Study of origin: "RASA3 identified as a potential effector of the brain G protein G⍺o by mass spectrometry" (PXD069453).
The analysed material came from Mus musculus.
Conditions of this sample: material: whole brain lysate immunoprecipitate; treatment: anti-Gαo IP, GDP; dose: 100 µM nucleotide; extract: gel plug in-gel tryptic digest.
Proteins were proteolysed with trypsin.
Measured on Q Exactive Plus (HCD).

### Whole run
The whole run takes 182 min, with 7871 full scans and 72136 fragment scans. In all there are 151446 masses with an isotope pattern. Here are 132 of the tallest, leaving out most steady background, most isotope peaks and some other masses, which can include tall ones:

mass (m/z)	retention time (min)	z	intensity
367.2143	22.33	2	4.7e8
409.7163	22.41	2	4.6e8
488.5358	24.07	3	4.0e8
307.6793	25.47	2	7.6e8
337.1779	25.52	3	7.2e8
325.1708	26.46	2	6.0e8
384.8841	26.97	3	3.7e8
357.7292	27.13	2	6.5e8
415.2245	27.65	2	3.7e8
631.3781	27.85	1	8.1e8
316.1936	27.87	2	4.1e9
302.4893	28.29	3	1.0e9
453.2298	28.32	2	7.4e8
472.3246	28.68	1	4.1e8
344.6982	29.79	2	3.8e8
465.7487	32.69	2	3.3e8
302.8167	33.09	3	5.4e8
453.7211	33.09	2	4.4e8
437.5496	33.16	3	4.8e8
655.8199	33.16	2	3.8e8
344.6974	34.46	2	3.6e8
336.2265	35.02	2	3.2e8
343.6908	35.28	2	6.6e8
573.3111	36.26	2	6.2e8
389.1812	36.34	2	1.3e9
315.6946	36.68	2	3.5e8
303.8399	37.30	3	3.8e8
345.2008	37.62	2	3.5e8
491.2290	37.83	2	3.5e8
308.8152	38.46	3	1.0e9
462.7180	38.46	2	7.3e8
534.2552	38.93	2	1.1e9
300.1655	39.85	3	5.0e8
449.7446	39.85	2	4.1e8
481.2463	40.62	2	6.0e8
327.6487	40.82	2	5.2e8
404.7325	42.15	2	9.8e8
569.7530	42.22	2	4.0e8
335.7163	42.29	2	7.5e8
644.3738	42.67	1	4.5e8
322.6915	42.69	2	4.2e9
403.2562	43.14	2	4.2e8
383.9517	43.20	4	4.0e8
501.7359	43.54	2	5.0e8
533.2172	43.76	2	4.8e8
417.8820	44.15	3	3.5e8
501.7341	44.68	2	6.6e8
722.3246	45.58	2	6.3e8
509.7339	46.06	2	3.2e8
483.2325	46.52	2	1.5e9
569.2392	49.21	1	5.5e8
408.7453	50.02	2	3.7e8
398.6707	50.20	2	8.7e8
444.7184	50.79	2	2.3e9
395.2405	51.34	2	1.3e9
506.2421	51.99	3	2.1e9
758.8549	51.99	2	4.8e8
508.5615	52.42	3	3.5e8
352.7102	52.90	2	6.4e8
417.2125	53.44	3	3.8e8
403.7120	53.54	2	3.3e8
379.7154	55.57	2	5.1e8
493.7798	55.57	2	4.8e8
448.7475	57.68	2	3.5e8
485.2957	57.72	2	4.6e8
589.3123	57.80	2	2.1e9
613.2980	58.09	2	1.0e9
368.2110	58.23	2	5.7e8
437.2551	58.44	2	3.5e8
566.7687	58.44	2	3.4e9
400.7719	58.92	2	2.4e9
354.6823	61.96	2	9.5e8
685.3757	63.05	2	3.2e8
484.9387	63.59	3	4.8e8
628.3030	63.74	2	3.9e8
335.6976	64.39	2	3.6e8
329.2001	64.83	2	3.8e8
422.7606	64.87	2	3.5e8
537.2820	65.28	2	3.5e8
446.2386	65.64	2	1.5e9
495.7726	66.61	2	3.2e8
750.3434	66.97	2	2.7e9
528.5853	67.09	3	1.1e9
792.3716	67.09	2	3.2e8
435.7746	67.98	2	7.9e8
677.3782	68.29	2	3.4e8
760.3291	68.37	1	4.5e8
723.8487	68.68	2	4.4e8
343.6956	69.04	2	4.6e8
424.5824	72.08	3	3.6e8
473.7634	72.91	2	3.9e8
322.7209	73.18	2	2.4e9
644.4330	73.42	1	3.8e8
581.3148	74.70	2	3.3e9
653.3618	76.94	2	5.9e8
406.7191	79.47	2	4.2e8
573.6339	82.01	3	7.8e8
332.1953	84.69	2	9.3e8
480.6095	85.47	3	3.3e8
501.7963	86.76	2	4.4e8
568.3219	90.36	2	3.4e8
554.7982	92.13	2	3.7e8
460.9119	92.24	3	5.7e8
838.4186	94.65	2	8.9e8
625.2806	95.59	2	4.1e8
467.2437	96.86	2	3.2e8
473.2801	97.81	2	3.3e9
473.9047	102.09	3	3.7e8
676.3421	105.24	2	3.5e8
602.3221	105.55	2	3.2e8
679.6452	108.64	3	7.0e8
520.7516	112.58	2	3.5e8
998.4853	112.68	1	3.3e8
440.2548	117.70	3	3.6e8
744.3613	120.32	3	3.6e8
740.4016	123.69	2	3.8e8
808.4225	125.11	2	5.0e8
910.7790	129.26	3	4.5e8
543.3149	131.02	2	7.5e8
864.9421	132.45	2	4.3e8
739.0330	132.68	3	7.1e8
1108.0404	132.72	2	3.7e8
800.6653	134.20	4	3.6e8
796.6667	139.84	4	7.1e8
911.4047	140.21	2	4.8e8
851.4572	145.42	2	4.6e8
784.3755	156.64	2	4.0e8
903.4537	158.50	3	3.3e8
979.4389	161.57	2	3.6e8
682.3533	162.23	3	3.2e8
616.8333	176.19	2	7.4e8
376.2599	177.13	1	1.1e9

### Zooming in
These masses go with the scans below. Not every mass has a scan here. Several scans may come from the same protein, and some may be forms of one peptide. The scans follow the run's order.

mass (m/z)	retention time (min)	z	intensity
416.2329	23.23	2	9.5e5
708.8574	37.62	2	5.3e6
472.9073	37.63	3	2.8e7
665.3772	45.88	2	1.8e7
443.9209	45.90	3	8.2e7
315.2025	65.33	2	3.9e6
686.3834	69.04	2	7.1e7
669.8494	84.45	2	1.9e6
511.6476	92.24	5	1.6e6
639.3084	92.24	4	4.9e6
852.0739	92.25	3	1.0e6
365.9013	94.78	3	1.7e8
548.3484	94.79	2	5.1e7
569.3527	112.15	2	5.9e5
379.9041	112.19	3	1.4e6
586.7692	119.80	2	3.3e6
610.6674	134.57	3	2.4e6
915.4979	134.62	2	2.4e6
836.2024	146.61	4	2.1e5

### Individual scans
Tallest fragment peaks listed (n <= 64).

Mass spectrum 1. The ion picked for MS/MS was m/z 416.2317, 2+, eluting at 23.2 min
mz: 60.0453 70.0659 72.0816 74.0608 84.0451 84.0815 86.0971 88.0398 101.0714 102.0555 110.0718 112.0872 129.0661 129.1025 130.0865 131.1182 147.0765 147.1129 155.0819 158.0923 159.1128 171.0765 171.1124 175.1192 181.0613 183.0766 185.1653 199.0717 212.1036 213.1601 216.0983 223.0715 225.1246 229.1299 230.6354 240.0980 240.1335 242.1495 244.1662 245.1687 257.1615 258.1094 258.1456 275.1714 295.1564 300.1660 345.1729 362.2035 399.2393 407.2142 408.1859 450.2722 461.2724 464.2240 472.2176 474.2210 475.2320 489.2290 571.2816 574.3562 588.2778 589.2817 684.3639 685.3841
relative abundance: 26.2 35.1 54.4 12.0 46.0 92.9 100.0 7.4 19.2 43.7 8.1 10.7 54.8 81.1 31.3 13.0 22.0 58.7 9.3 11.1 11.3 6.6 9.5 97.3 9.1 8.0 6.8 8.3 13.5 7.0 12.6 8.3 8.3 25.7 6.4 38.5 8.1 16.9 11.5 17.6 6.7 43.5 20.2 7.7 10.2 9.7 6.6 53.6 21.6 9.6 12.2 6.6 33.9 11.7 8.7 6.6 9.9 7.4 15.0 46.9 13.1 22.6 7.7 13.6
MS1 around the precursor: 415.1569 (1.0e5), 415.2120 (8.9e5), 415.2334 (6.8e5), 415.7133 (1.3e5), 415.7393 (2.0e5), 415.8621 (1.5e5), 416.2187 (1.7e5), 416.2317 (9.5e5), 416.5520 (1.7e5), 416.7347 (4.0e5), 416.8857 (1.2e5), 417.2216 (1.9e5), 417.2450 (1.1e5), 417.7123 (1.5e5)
Proposed peptide: (ac)-SQLVSQK (confidence 0.90)
Protein: Unconventional myosin-Va (Myo5a, Q99104)
Ions assigned: 147.1129 is y1+ | 275.1714 is y2+ | 362.2035 is y3+ | 461.2724 is y4+ | 574.3562 is y5+ | 258.1094 is b2+ | 129.1025 is y1-H2O+ | 130.0865 is y1-NH3+ | 257.1615 is y2-H2O+ | 258.1456 is y2-NH3+ | 345.1729 is y3-NH3+ | 685.3841 is y6-NH3+ | 240.0980 is b2-H2O+ | 102.0555 is a1+ | 60.0453 is S immonium | 72.0816 is V immonium | 84.0451 is Q-NH3 immonium | 84.0815 is K-NH3 immonium | 86.0971 is L/I immonium | 101.0714 is Q immonium

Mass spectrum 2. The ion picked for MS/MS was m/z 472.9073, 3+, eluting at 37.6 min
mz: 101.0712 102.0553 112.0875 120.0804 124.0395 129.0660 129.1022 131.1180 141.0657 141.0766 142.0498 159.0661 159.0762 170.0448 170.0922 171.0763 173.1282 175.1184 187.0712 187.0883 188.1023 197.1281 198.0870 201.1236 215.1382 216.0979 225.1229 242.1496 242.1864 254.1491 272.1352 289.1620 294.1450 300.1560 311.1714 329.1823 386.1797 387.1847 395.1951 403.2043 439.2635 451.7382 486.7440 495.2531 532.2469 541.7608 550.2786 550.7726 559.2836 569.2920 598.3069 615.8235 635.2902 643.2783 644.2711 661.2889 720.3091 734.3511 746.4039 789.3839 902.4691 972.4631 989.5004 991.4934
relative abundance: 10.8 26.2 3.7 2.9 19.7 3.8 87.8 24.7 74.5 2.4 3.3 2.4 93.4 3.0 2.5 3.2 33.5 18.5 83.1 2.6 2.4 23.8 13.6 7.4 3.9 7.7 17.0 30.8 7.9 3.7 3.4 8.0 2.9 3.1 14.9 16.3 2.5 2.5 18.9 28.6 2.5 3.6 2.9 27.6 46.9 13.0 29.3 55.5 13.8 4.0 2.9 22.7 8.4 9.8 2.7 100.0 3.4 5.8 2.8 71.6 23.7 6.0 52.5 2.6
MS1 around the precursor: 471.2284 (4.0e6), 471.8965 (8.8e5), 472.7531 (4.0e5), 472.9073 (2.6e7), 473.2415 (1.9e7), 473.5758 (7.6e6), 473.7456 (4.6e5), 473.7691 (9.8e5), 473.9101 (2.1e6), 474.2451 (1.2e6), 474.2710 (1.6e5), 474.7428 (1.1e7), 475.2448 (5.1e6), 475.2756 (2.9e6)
Proposed peptide: GEIQSLKEENNR (confidence 0.99)
Protein: Unconventional myosin-Va (Myo5a, Q99104)
Ions assigned: 175.1184 is y1+ | 289.1620 is y2+ | 403.2043 is y3+ | 532.2469 is y4+ | 661.2889 is y5+ | 789.3839 is y6+ | 395.1951 is y6++ | 902.4691 is y7+ | 451.7382 is y7++ | 989.5004 is y8+ | 495.2531 is y8++ | 559.2836 is y9++ | 615.8235 is y10++ | 187.0712 is b2+ | 300.1560 is b3+ | 272.1352 is y2-NH3+ | 386.1797 is y3-NH3+ | 643.2783 is y5-H2O+ | 486.7440 is y8-NH3++ | 550.2786 is y9-H2O++ | 550.7726 is y9-NH3++ | 159.0762 is a2+ | 173.1282 is internal SL-CO | 188.1023 is internal QS-CO | 198.0870 is internal QS-H2O | 201.1236 is internal SL | 216.0979 is internal QS | 242.1496 is internal IQ | 242.1864 is internal LK | 311.1714 is internal IQS-H2O | 329.1823 is internal IQS | 387.1847 is internal KEE | 101.0712 is Q immonium | 102.0553 is E immonium | 112.0875 is R-NH3 immonium

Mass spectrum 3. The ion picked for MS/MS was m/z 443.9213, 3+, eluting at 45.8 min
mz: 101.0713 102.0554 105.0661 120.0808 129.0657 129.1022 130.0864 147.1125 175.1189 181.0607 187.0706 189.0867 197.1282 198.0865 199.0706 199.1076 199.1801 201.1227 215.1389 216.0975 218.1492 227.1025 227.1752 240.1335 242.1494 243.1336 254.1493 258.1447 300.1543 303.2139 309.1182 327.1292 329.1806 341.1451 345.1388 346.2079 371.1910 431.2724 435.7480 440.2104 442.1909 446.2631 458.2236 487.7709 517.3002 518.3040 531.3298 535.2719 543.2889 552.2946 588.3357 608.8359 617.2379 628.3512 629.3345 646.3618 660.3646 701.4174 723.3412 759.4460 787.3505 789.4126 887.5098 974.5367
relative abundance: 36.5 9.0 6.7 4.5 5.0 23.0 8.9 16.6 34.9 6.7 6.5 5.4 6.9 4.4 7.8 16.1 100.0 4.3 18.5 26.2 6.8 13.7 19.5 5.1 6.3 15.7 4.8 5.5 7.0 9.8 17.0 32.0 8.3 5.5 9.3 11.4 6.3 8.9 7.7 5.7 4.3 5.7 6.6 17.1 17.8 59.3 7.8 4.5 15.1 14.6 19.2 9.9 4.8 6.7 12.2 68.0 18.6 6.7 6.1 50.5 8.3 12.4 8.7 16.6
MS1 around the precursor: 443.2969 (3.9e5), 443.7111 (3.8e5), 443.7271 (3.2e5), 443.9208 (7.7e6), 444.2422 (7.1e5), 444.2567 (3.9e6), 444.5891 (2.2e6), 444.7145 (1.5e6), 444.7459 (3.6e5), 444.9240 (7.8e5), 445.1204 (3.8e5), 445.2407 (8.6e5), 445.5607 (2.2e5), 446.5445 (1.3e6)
Proposed peptide: LLESQLQSQKR (confidence 0.99)
Protein: Unconventional myosin-Va (Myo5a, Q99104)
Ions assigned: 175.1189 is y1+ | 303.2139 is y2+ | 431.2724 is y3+ | 518.3040 is y4+ | 646.3618 is y5+ | 759.4460 is y6+ | 887.5098 is y7+ | 974.5367 is y8+ | 487.7709 is y8++ | 552.2946 is y9++ | 608.8359 is y10++ | 227.1752 is b2+ | 628.3512 is y5-H2O+ | 629.3345 is y5-NH3+ | 543.2889 is y9-H2O++ | 199.1801 is a2+ | 198.0865 is internal SQ-H2O | 215.1389 is internal LE-CO | 216.0975 is internal SQ | 242.1494 is internal QL | 243.1336 is internal LE | 327.1292 is internal ESQ-H2O | 329.1806 is internal SQL | 345.1388 is internal ESQ | 458.2236 is internal LESQ | 101.0713 is Q immonium | 102.0554 is E immonium

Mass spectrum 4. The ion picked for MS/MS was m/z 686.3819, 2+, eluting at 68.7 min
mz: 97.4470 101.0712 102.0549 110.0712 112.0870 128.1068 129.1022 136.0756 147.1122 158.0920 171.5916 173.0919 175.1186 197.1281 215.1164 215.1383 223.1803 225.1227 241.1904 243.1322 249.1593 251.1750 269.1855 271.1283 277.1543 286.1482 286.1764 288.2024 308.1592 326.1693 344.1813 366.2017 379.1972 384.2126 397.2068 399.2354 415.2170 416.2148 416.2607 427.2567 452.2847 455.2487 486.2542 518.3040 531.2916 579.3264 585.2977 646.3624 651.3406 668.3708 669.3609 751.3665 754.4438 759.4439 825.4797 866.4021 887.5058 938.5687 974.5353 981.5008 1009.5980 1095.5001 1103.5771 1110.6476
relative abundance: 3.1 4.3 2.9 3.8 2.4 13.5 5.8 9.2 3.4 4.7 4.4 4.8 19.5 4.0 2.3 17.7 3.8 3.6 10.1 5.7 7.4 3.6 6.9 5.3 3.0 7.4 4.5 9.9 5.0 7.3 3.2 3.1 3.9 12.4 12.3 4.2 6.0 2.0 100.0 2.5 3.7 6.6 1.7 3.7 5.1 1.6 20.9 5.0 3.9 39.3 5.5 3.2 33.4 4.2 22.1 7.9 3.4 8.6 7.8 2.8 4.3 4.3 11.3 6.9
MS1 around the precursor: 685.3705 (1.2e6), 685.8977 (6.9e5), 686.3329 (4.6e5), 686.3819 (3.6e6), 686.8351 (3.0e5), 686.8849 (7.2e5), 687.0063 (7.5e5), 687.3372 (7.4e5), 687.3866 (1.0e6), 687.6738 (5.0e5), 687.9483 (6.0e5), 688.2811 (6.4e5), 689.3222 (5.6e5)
Against scan 3, this peptide measures about 42.01 Da heavier. Recurring here: that scan's y1+, y4+, y5+, y6+, y7+ and y8+. Moved by the same mass: that scan's b2+ to 269.1855.
Proposed peptide: (ac)-LLESQLQSQKR (confidence 0.85)
Protein: Unconventional myosin-Va (Myo5a, Q99104)
Ions assigned: 175.1186 is y1+ | 518.3040 is y4+ | 646.3624 is y5+ | 759.4439 is y6+ | 887.5058 is y7+ | 974.5353 is y8+ | 1103.5771 is y9+ | 269.1855 is b2+ | 158.0920 is y1-NH3+ | 251.1750 is b2-H2O+ | 128.1068 is a1+ | 241.1904 is a2+ | 101.0712 is Q immonium | 102.0549 is E immonium | 112.0870 is R-NH3 immonium

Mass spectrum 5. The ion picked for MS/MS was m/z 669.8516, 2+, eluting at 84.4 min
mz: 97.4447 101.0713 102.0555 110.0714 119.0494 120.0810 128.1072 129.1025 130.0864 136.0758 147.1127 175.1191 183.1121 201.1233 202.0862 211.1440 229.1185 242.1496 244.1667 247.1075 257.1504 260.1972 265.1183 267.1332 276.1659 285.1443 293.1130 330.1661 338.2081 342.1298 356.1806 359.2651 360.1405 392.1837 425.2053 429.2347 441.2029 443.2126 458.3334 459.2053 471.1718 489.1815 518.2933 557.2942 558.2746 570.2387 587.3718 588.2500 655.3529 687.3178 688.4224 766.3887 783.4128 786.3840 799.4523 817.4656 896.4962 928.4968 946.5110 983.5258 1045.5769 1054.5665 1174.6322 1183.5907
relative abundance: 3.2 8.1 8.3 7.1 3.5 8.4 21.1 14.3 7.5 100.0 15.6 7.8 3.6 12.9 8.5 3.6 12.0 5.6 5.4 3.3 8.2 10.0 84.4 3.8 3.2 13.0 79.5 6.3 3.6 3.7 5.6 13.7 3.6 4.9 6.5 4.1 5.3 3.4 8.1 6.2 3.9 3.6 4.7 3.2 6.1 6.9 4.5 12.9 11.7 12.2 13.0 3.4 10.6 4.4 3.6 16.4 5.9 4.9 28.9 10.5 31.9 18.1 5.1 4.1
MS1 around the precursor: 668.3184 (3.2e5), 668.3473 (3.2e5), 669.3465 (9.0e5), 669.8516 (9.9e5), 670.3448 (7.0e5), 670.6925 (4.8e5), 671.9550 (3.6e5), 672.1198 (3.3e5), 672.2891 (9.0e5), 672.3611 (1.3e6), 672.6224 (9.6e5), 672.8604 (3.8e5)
Proposed peptide: (ac)-IEASLQHEITR (confidence 0.80)
Protein: Unconventional myosin-Va (Myo5a, Q99104), if the peptide is right
Ions assigned: 175.1191 is y1+ | 276.1659 is y2+ | 518.2933 is y4+ | 655.3529 is y5+ | 783.4128 is y6+ | 896.4962 is y7+ | 983.5258 is y8+ | 1054.5665 is y9+ | 285.1443 is b2+ | 356.1806 is b3+ | 443.2126 is b4+ | 766.3887 is y6-NH3+ | 267.1332 is b2-H2O+ | 425.2053 is b4-H2O+ | 128.1072 is a1+ | 257.1504 is a2+ | 101.0713 is Q immonium | 102.0555 is E immonium | 110.0714 is H immonium
Another precursor seems to contribute: YEVEETEVVIK (2+), giving 147.1127 is y1+ | 260.1972 is y2+ | 293.1130 is b2+ | 359.2651 is y3+ | 392.1837 is b3+ | 458.3334 is y4+ | 587.3718 is y5+ | 688.4224 is y6+ | 817.4656 is y7+ | 946.5110 is y8+ | 1045.5769 is y9+

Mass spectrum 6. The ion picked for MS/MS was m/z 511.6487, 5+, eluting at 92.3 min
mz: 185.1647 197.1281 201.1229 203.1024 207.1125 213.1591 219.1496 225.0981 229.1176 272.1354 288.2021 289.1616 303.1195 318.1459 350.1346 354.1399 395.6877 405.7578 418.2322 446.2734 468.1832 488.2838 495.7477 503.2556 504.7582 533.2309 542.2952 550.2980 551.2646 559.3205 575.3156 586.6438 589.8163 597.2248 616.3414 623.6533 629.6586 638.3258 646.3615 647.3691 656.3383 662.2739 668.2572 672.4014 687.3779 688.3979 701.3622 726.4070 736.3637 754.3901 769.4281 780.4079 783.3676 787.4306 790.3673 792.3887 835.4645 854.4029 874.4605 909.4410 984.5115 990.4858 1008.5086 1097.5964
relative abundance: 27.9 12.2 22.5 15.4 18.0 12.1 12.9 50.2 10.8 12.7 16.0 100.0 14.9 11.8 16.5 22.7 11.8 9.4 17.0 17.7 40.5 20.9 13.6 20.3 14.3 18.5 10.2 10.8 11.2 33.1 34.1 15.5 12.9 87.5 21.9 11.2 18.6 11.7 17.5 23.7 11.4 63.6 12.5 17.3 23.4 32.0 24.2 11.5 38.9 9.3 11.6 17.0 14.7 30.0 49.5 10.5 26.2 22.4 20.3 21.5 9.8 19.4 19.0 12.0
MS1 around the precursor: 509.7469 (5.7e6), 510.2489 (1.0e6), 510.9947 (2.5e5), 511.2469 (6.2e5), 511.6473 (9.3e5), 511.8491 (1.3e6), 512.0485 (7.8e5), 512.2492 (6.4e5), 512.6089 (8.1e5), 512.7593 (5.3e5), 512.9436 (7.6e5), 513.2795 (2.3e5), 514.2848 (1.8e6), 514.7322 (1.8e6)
Proposed peptide: SHENEAEALRGEIQSLKEEN(deam)NR (confidence 0.98)
Protein: Unconventional myosin-Va (Myo5a, Q99104)
Ions assigned: 289.1616 is y2+ | 533.2309 is y4+ | 662.2739 is y5+ | 790.3673 is y6+ | 395.6877 is y6++ | 990.4858 is y8+ | 495.7477 is y8++ | 586.6438 is y15+++ | 629.6586 is y16+++ | 225.0981 is b2+ | 354.1399 is b3+ | 468.1832 is b4+ | 597.2248 is b5+ | 668.2572 is b6+ | 551.2646 is b15+++ | 272.1354 is y2-NH3+

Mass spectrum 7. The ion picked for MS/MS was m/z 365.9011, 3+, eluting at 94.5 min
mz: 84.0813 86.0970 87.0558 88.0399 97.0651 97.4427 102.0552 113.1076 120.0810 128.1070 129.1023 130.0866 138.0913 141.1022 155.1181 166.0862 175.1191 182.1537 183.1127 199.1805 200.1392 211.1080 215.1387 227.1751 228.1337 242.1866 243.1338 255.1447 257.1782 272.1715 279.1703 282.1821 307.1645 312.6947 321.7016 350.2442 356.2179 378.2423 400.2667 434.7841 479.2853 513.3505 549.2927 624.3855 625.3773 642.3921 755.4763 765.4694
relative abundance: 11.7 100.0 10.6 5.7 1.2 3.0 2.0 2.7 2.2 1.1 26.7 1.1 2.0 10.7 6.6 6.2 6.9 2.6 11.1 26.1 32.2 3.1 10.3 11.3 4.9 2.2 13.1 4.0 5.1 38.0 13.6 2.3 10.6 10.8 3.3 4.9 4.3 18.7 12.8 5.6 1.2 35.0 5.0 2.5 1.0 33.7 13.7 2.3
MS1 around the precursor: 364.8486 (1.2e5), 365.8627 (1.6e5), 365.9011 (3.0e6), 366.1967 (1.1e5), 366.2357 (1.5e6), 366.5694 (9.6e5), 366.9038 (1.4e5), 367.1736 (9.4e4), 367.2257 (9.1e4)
Proposed peptide: NLILELKPR (confidence 0.99)
Protein: Unconventional myosin-Va (Myo5a, Q99104)
Ions assigned: 175.1191 is y1+ | 272.1715 is y2+ | 400.2667 is y3+ | 513.3505 is y4+ | 257.1782 is y4++ | 642.3921 is y5+ | 321.7016 is y5++ | 755.4763 is y6+ | 378.2423 is y6++ | 434.7841 is y7++ | 228.1337 is b2+ | 255.1447 is y2-NH3+ | 624.3855 is y5-H2O+ | 312.6947 is y5-H2O++ | 211.1080 is b2-NH3+ | 87.0558 is a1+ | 200.1392 is a2+ | 199.1805 is internal LI-CO | 215.1387 is internal LE-CO | 227.1751 is internal LI | 242.1866 is internal LK | 243.1338 is internal LE | 356.2179 is internal ILE | 84.0813 is K-NH3 immonium | 86.0970 is L/I immonium | 102.0552 is E immonium

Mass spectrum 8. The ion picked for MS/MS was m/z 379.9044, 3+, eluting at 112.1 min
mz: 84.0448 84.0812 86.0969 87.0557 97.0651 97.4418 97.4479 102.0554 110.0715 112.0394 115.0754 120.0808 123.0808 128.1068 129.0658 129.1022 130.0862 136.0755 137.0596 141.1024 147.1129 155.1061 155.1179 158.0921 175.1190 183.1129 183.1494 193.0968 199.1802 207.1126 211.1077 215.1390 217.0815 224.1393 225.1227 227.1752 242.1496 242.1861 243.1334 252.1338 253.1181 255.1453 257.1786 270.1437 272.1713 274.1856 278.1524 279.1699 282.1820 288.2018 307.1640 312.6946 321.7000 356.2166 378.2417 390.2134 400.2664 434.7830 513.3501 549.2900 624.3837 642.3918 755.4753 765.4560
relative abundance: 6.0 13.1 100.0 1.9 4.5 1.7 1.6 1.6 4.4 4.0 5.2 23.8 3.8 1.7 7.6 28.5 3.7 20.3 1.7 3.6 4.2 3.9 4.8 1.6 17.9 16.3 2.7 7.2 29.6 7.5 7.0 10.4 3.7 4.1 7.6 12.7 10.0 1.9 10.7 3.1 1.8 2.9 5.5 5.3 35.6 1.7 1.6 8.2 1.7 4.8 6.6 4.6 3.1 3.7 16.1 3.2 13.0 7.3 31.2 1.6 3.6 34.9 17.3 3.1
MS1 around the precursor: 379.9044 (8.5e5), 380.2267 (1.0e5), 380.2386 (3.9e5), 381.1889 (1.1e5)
Against scan 7, the neutral mass is about 42.01 Da heavier. The peaks in common include scan 7's y3+, y4+, y4++, y5+, y5++, y6+, y6++ and y7++. Moved by the same mass: scan 7's b2+ to 270.1437.
Proposed peptide: (ac)-NLILELKPR (confidence 0.85)
Protein: Unconventional myosin-Va (Myo5a, Q99104)
Ions assigned: 175.1190 is y1+ | 272.1713 is y2+ | 400.2664 is y3+ | 513.3501 is y4+ | 257.1786 is y4++ | 642.3918 is y5+ | 321.7000 is y5++ | 755.4753 is y6+ | 378.2417 is y6++ | 434.7830 is y7++ | 270.1437 is b2+ | 158.0921 is y1-NH3+ | 255.1453 is y2-NH3+ | 624.3837 is y5-H2O+ | 312.6946 is y5-H2O++ | 252.1338 is b2-H2O+ | 253.1181 is b2-NH3+ | 129.0658 is a1+ | 242.1496 is a2+ | 199.1802 is internal LI-CO | 215.1390 is internal LE-CO | 225.1227 is internal LE-H2O | 227.1752 is internal LI | 242.1861 is internal LK | 243.1334 is internal LE | 356.2166 is internal ILE | 84.0448 is E-H2O immonium | 84.0812 is K-NH3 immonium | 86.0969 is L/I immonium | 87.0557 is N immonium | 102.0554 is E immonium

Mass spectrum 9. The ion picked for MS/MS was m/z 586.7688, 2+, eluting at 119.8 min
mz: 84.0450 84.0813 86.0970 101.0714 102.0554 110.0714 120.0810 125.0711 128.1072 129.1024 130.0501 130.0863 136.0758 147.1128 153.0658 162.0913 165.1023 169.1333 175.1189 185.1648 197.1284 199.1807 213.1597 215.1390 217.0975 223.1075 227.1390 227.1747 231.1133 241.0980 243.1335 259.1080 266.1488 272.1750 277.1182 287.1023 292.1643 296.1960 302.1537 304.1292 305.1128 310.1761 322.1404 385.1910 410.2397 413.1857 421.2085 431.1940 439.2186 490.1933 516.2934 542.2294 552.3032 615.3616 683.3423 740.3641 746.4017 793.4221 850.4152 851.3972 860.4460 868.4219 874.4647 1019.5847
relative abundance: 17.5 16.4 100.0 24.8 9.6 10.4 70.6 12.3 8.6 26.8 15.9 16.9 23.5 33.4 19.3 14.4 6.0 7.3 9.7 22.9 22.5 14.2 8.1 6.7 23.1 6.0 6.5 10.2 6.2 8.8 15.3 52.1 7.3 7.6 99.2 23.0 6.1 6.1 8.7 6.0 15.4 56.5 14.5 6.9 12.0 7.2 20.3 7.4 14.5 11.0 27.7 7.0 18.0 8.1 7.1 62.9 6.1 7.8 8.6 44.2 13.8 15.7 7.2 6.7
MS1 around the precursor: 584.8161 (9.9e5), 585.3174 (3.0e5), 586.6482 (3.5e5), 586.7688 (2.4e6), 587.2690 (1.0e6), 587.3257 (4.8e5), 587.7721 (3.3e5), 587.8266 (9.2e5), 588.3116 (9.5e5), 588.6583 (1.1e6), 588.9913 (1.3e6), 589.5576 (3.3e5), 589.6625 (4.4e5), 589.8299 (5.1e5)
Proposed peptide: (ac)-DFQGMLEYK (confidence 0.85)
Protein: Unconventional myosin-Va (Myo5a, Q99104)
Ions assigned: 147.1128 is y1+ | 310.1761 is y2+ | 439.2186 is y3+ | 552.3032 is y4+ | 683.3423 is y5+ | 740.3641 is y6+ | 868.4219 is y7+ | 305.1128 is b2+ | 490.1933 is b4+ | 129.1024 is y1-H2O+ | 130.0863 is y1-NH3+ | 292.1643 is y2-H2O+ | 421.2085 is y3-H2O+ | 850.4152 is y7-H2O+ | 851.3972 is y7-NH3+ | 287.1023 is b2-H2O+ | 130.0501 is a1+ | 277.1182 is a2+ | 215.1390 is internal LE-CO | 243.1335 is internal LE | 302.1537 is internal GML | 431.1940 is internal GMLE | 84.0450 is E-H2O immonium | 84.0813 is K-NH3 immonium | 86.0970 is L/I immonium | 101.0714 is Q immonium | 102.0554 is E immonium | 120.0810 is F immonium | 136.0758 is Y immonium

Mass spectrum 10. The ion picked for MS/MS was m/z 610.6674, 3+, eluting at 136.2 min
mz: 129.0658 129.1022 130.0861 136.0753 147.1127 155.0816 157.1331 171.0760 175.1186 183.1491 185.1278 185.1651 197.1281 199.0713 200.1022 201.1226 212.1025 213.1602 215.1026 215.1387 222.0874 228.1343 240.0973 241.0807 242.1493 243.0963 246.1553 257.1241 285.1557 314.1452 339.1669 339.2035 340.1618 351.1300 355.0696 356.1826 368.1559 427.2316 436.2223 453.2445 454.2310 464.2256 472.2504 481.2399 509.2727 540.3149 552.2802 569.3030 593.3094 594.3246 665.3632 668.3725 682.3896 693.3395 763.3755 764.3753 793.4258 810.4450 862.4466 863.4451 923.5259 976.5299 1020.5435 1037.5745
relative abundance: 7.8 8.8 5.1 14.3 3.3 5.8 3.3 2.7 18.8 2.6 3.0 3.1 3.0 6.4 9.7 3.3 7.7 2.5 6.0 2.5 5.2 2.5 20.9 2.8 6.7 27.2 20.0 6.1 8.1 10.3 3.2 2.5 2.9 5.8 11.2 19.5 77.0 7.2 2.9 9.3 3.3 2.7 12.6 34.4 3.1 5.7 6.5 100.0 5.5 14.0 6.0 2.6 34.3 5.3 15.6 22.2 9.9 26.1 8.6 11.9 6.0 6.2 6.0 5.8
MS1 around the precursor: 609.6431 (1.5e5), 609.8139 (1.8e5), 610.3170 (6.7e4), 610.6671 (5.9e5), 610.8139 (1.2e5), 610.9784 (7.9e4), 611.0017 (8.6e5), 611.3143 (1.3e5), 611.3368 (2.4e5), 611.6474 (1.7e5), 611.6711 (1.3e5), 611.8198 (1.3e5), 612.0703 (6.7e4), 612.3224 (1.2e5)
Proposed peptide: (pyro)-QQQLLAQNLQLPPEAR (confidence 0.99)
Protein: Unconventional myosin-Va (Myo5a, Q99104)
Ions assigned: 175.1186 is y1+ | 246.1553 is y2+ | 472.2504 is y4+ | 569.3030 is y5+ | 285.1557 is y5++ | 682.3896 is y6+ | 810.4450 is y7+ | 923.5259 is y8+ | 1037.5745 is y9+ | 240.0973 is b2+ | 368.1559 is b3+ | 481.2399 is b4+ | 594.3246 is b5+ | 665.3632 is b6+ | 793.4258 is b7+ | 1020.5435 is b9+ | 552.2802 is y5-NH3+ | 222.0874 is b2-H2O+ | 351.1300 is b3-NH3+ | 212.1025 is a2+ | 340.1618 is a3+ | 453.2445 is a4+ | 157.1331 is internal LA-CO | 185.1278 is internal LA | 200.1022 is internal AQ | 228.1343 is internal NL | 242.1493 is internal QL | 257.1241 is internal QQ | 314.1452 is internal AQN | 339.2035 is internal QLP | 427.2316 is internal LAQN

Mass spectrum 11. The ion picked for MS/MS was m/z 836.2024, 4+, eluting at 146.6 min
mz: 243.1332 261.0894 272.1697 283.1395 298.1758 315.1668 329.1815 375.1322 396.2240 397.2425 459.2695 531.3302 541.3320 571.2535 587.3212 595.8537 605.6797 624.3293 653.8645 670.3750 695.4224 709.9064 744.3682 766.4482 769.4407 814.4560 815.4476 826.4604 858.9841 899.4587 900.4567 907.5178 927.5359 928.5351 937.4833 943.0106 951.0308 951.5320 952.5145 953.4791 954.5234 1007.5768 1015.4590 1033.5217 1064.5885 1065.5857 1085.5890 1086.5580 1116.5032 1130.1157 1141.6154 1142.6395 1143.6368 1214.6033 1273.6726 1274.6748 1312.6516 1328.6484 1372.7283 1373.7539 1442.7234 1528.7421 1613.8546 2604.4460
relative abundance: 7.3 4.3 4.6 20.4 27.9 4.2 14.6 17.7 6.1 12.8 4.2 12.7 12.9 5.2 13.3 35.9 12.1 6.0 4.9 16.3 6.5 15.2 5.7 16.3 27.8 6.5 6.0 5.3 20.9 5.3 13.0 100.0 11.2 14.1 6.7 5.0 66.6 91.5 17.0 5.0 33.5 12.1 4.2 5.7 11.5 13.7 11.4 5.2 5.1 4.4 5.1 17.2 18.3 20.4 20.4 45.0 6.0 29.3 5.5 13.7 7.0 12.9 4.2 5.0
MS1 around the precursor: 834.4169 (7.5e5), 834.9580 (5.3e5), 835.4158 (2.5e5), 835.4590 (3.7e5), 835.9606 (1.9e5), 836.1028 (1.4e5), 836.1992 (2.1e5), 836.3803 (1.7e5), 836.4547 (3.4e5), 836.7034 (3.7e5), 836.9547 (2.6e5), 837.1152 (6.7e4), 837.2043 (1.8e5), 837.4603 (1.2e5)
Proposed peptide: KIGELEVGQMENISPGQIIDEPIRPVNIPR (confidence 0.99)
Protein: Unconventional myosin-Va (Myo5a, Q99104)
Ions assigned: 272.1697 is y2+ | 695.4224 is y6+ | 531.3302 is y9++ | 595.8537 is y10++ | 709.9064 is y12++ | 766.4482 is y13++ | 858.9841 is y15++ | 907.5178 is y16++ | 951.0308 is y17++ | 1007.5768 is y18++ | 1064.5885 is y19++ | 541.3320 is b5+ | 670.3750 is b6+ | 769.4407 is b7+ | 826.4604 is b8+ | 954.5234 is b9+ | 1214.6033 is b11+ | 1328.6484 is b12+ | 1528.7421 is b14+ | 1372.7283 is b25++ | 937.4833 is b9-NH3+ | 953.4791 is b18-H2O++ | 243.1332 is internal EL | 261.0894 is internal ME | 283.1395 is internal PGQ | 298.1758 is internal ISP | 315.1668 is internal NIS | 375.1322 is internal MEN | 396.2240 is internal PGQI | 624.3293 is internal PGQIID | 951.5320 is y17++ M+1

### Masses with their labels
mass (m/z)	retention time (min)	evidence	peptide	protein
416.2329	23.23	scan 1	(ac)-SQLVSQK	Myo5a
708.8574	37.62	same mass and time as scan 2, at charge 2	GEIQSLKEENNR	Myo5a
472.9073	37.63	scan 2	GEIQSLKEENNR	Myo5a
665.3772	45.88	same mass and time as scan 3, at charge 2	LLESQLQSQKR	Myo5a
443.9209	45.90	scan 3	LLESQLQSQKR	Myo5a
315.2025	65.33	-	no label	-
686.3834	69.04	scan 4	(ac)-LLESQLQSQKR	Myo5a
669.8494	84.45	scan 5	(ac)-IEASLQHEITR (uncertain)	Myo5a, if the peptide is right
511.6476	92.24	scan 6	SHENEAEALRGEIQSLKEEN(deam)NR	Myo5a
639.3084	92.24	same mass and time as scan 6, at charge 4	SHENEAEALRGEIQSLKEEN(deam)NR	Myo5a
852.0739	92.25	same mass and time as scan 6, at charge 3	SHENEAEALRGEIQSLKEEN(deam)NR	Myo5a
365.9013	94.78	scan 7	NLILELKPR	Myo5a
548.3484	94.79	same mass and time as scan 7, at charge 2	NLILELKPR	Myo5a
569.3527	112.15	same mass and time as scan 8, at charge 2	(ac)-NLILELKPR	Myo5a
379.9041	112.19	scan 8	(ac)-NLILELKPR	Myo5a
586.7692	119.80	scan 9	(ac)-DFQGMLEYK	Myo5a
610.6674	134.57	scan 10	(pyro)-QQQLLAQNLQLPPEAR	Myo5a
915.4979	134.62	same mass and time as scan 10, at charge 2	(pyro)-QQQLLAQNLQLPPEAR	Myo5a
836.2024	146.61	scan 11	KIGELEVGQMENISPGQIIDEPIRPVNIPR	Myo5a

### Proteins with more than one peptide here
- Scans 1, 2, 3, 4, 6, 7, 8, 9, 10 and 11: 8 peptides of Unconventional myosin-Va (Myo5a, Q99104). These scans cover residues 1271-1277, 1321-1369, 1437-1466, 1470-1478 and 1488-1496 of its 1853 residues. Scan 5 may belong here too.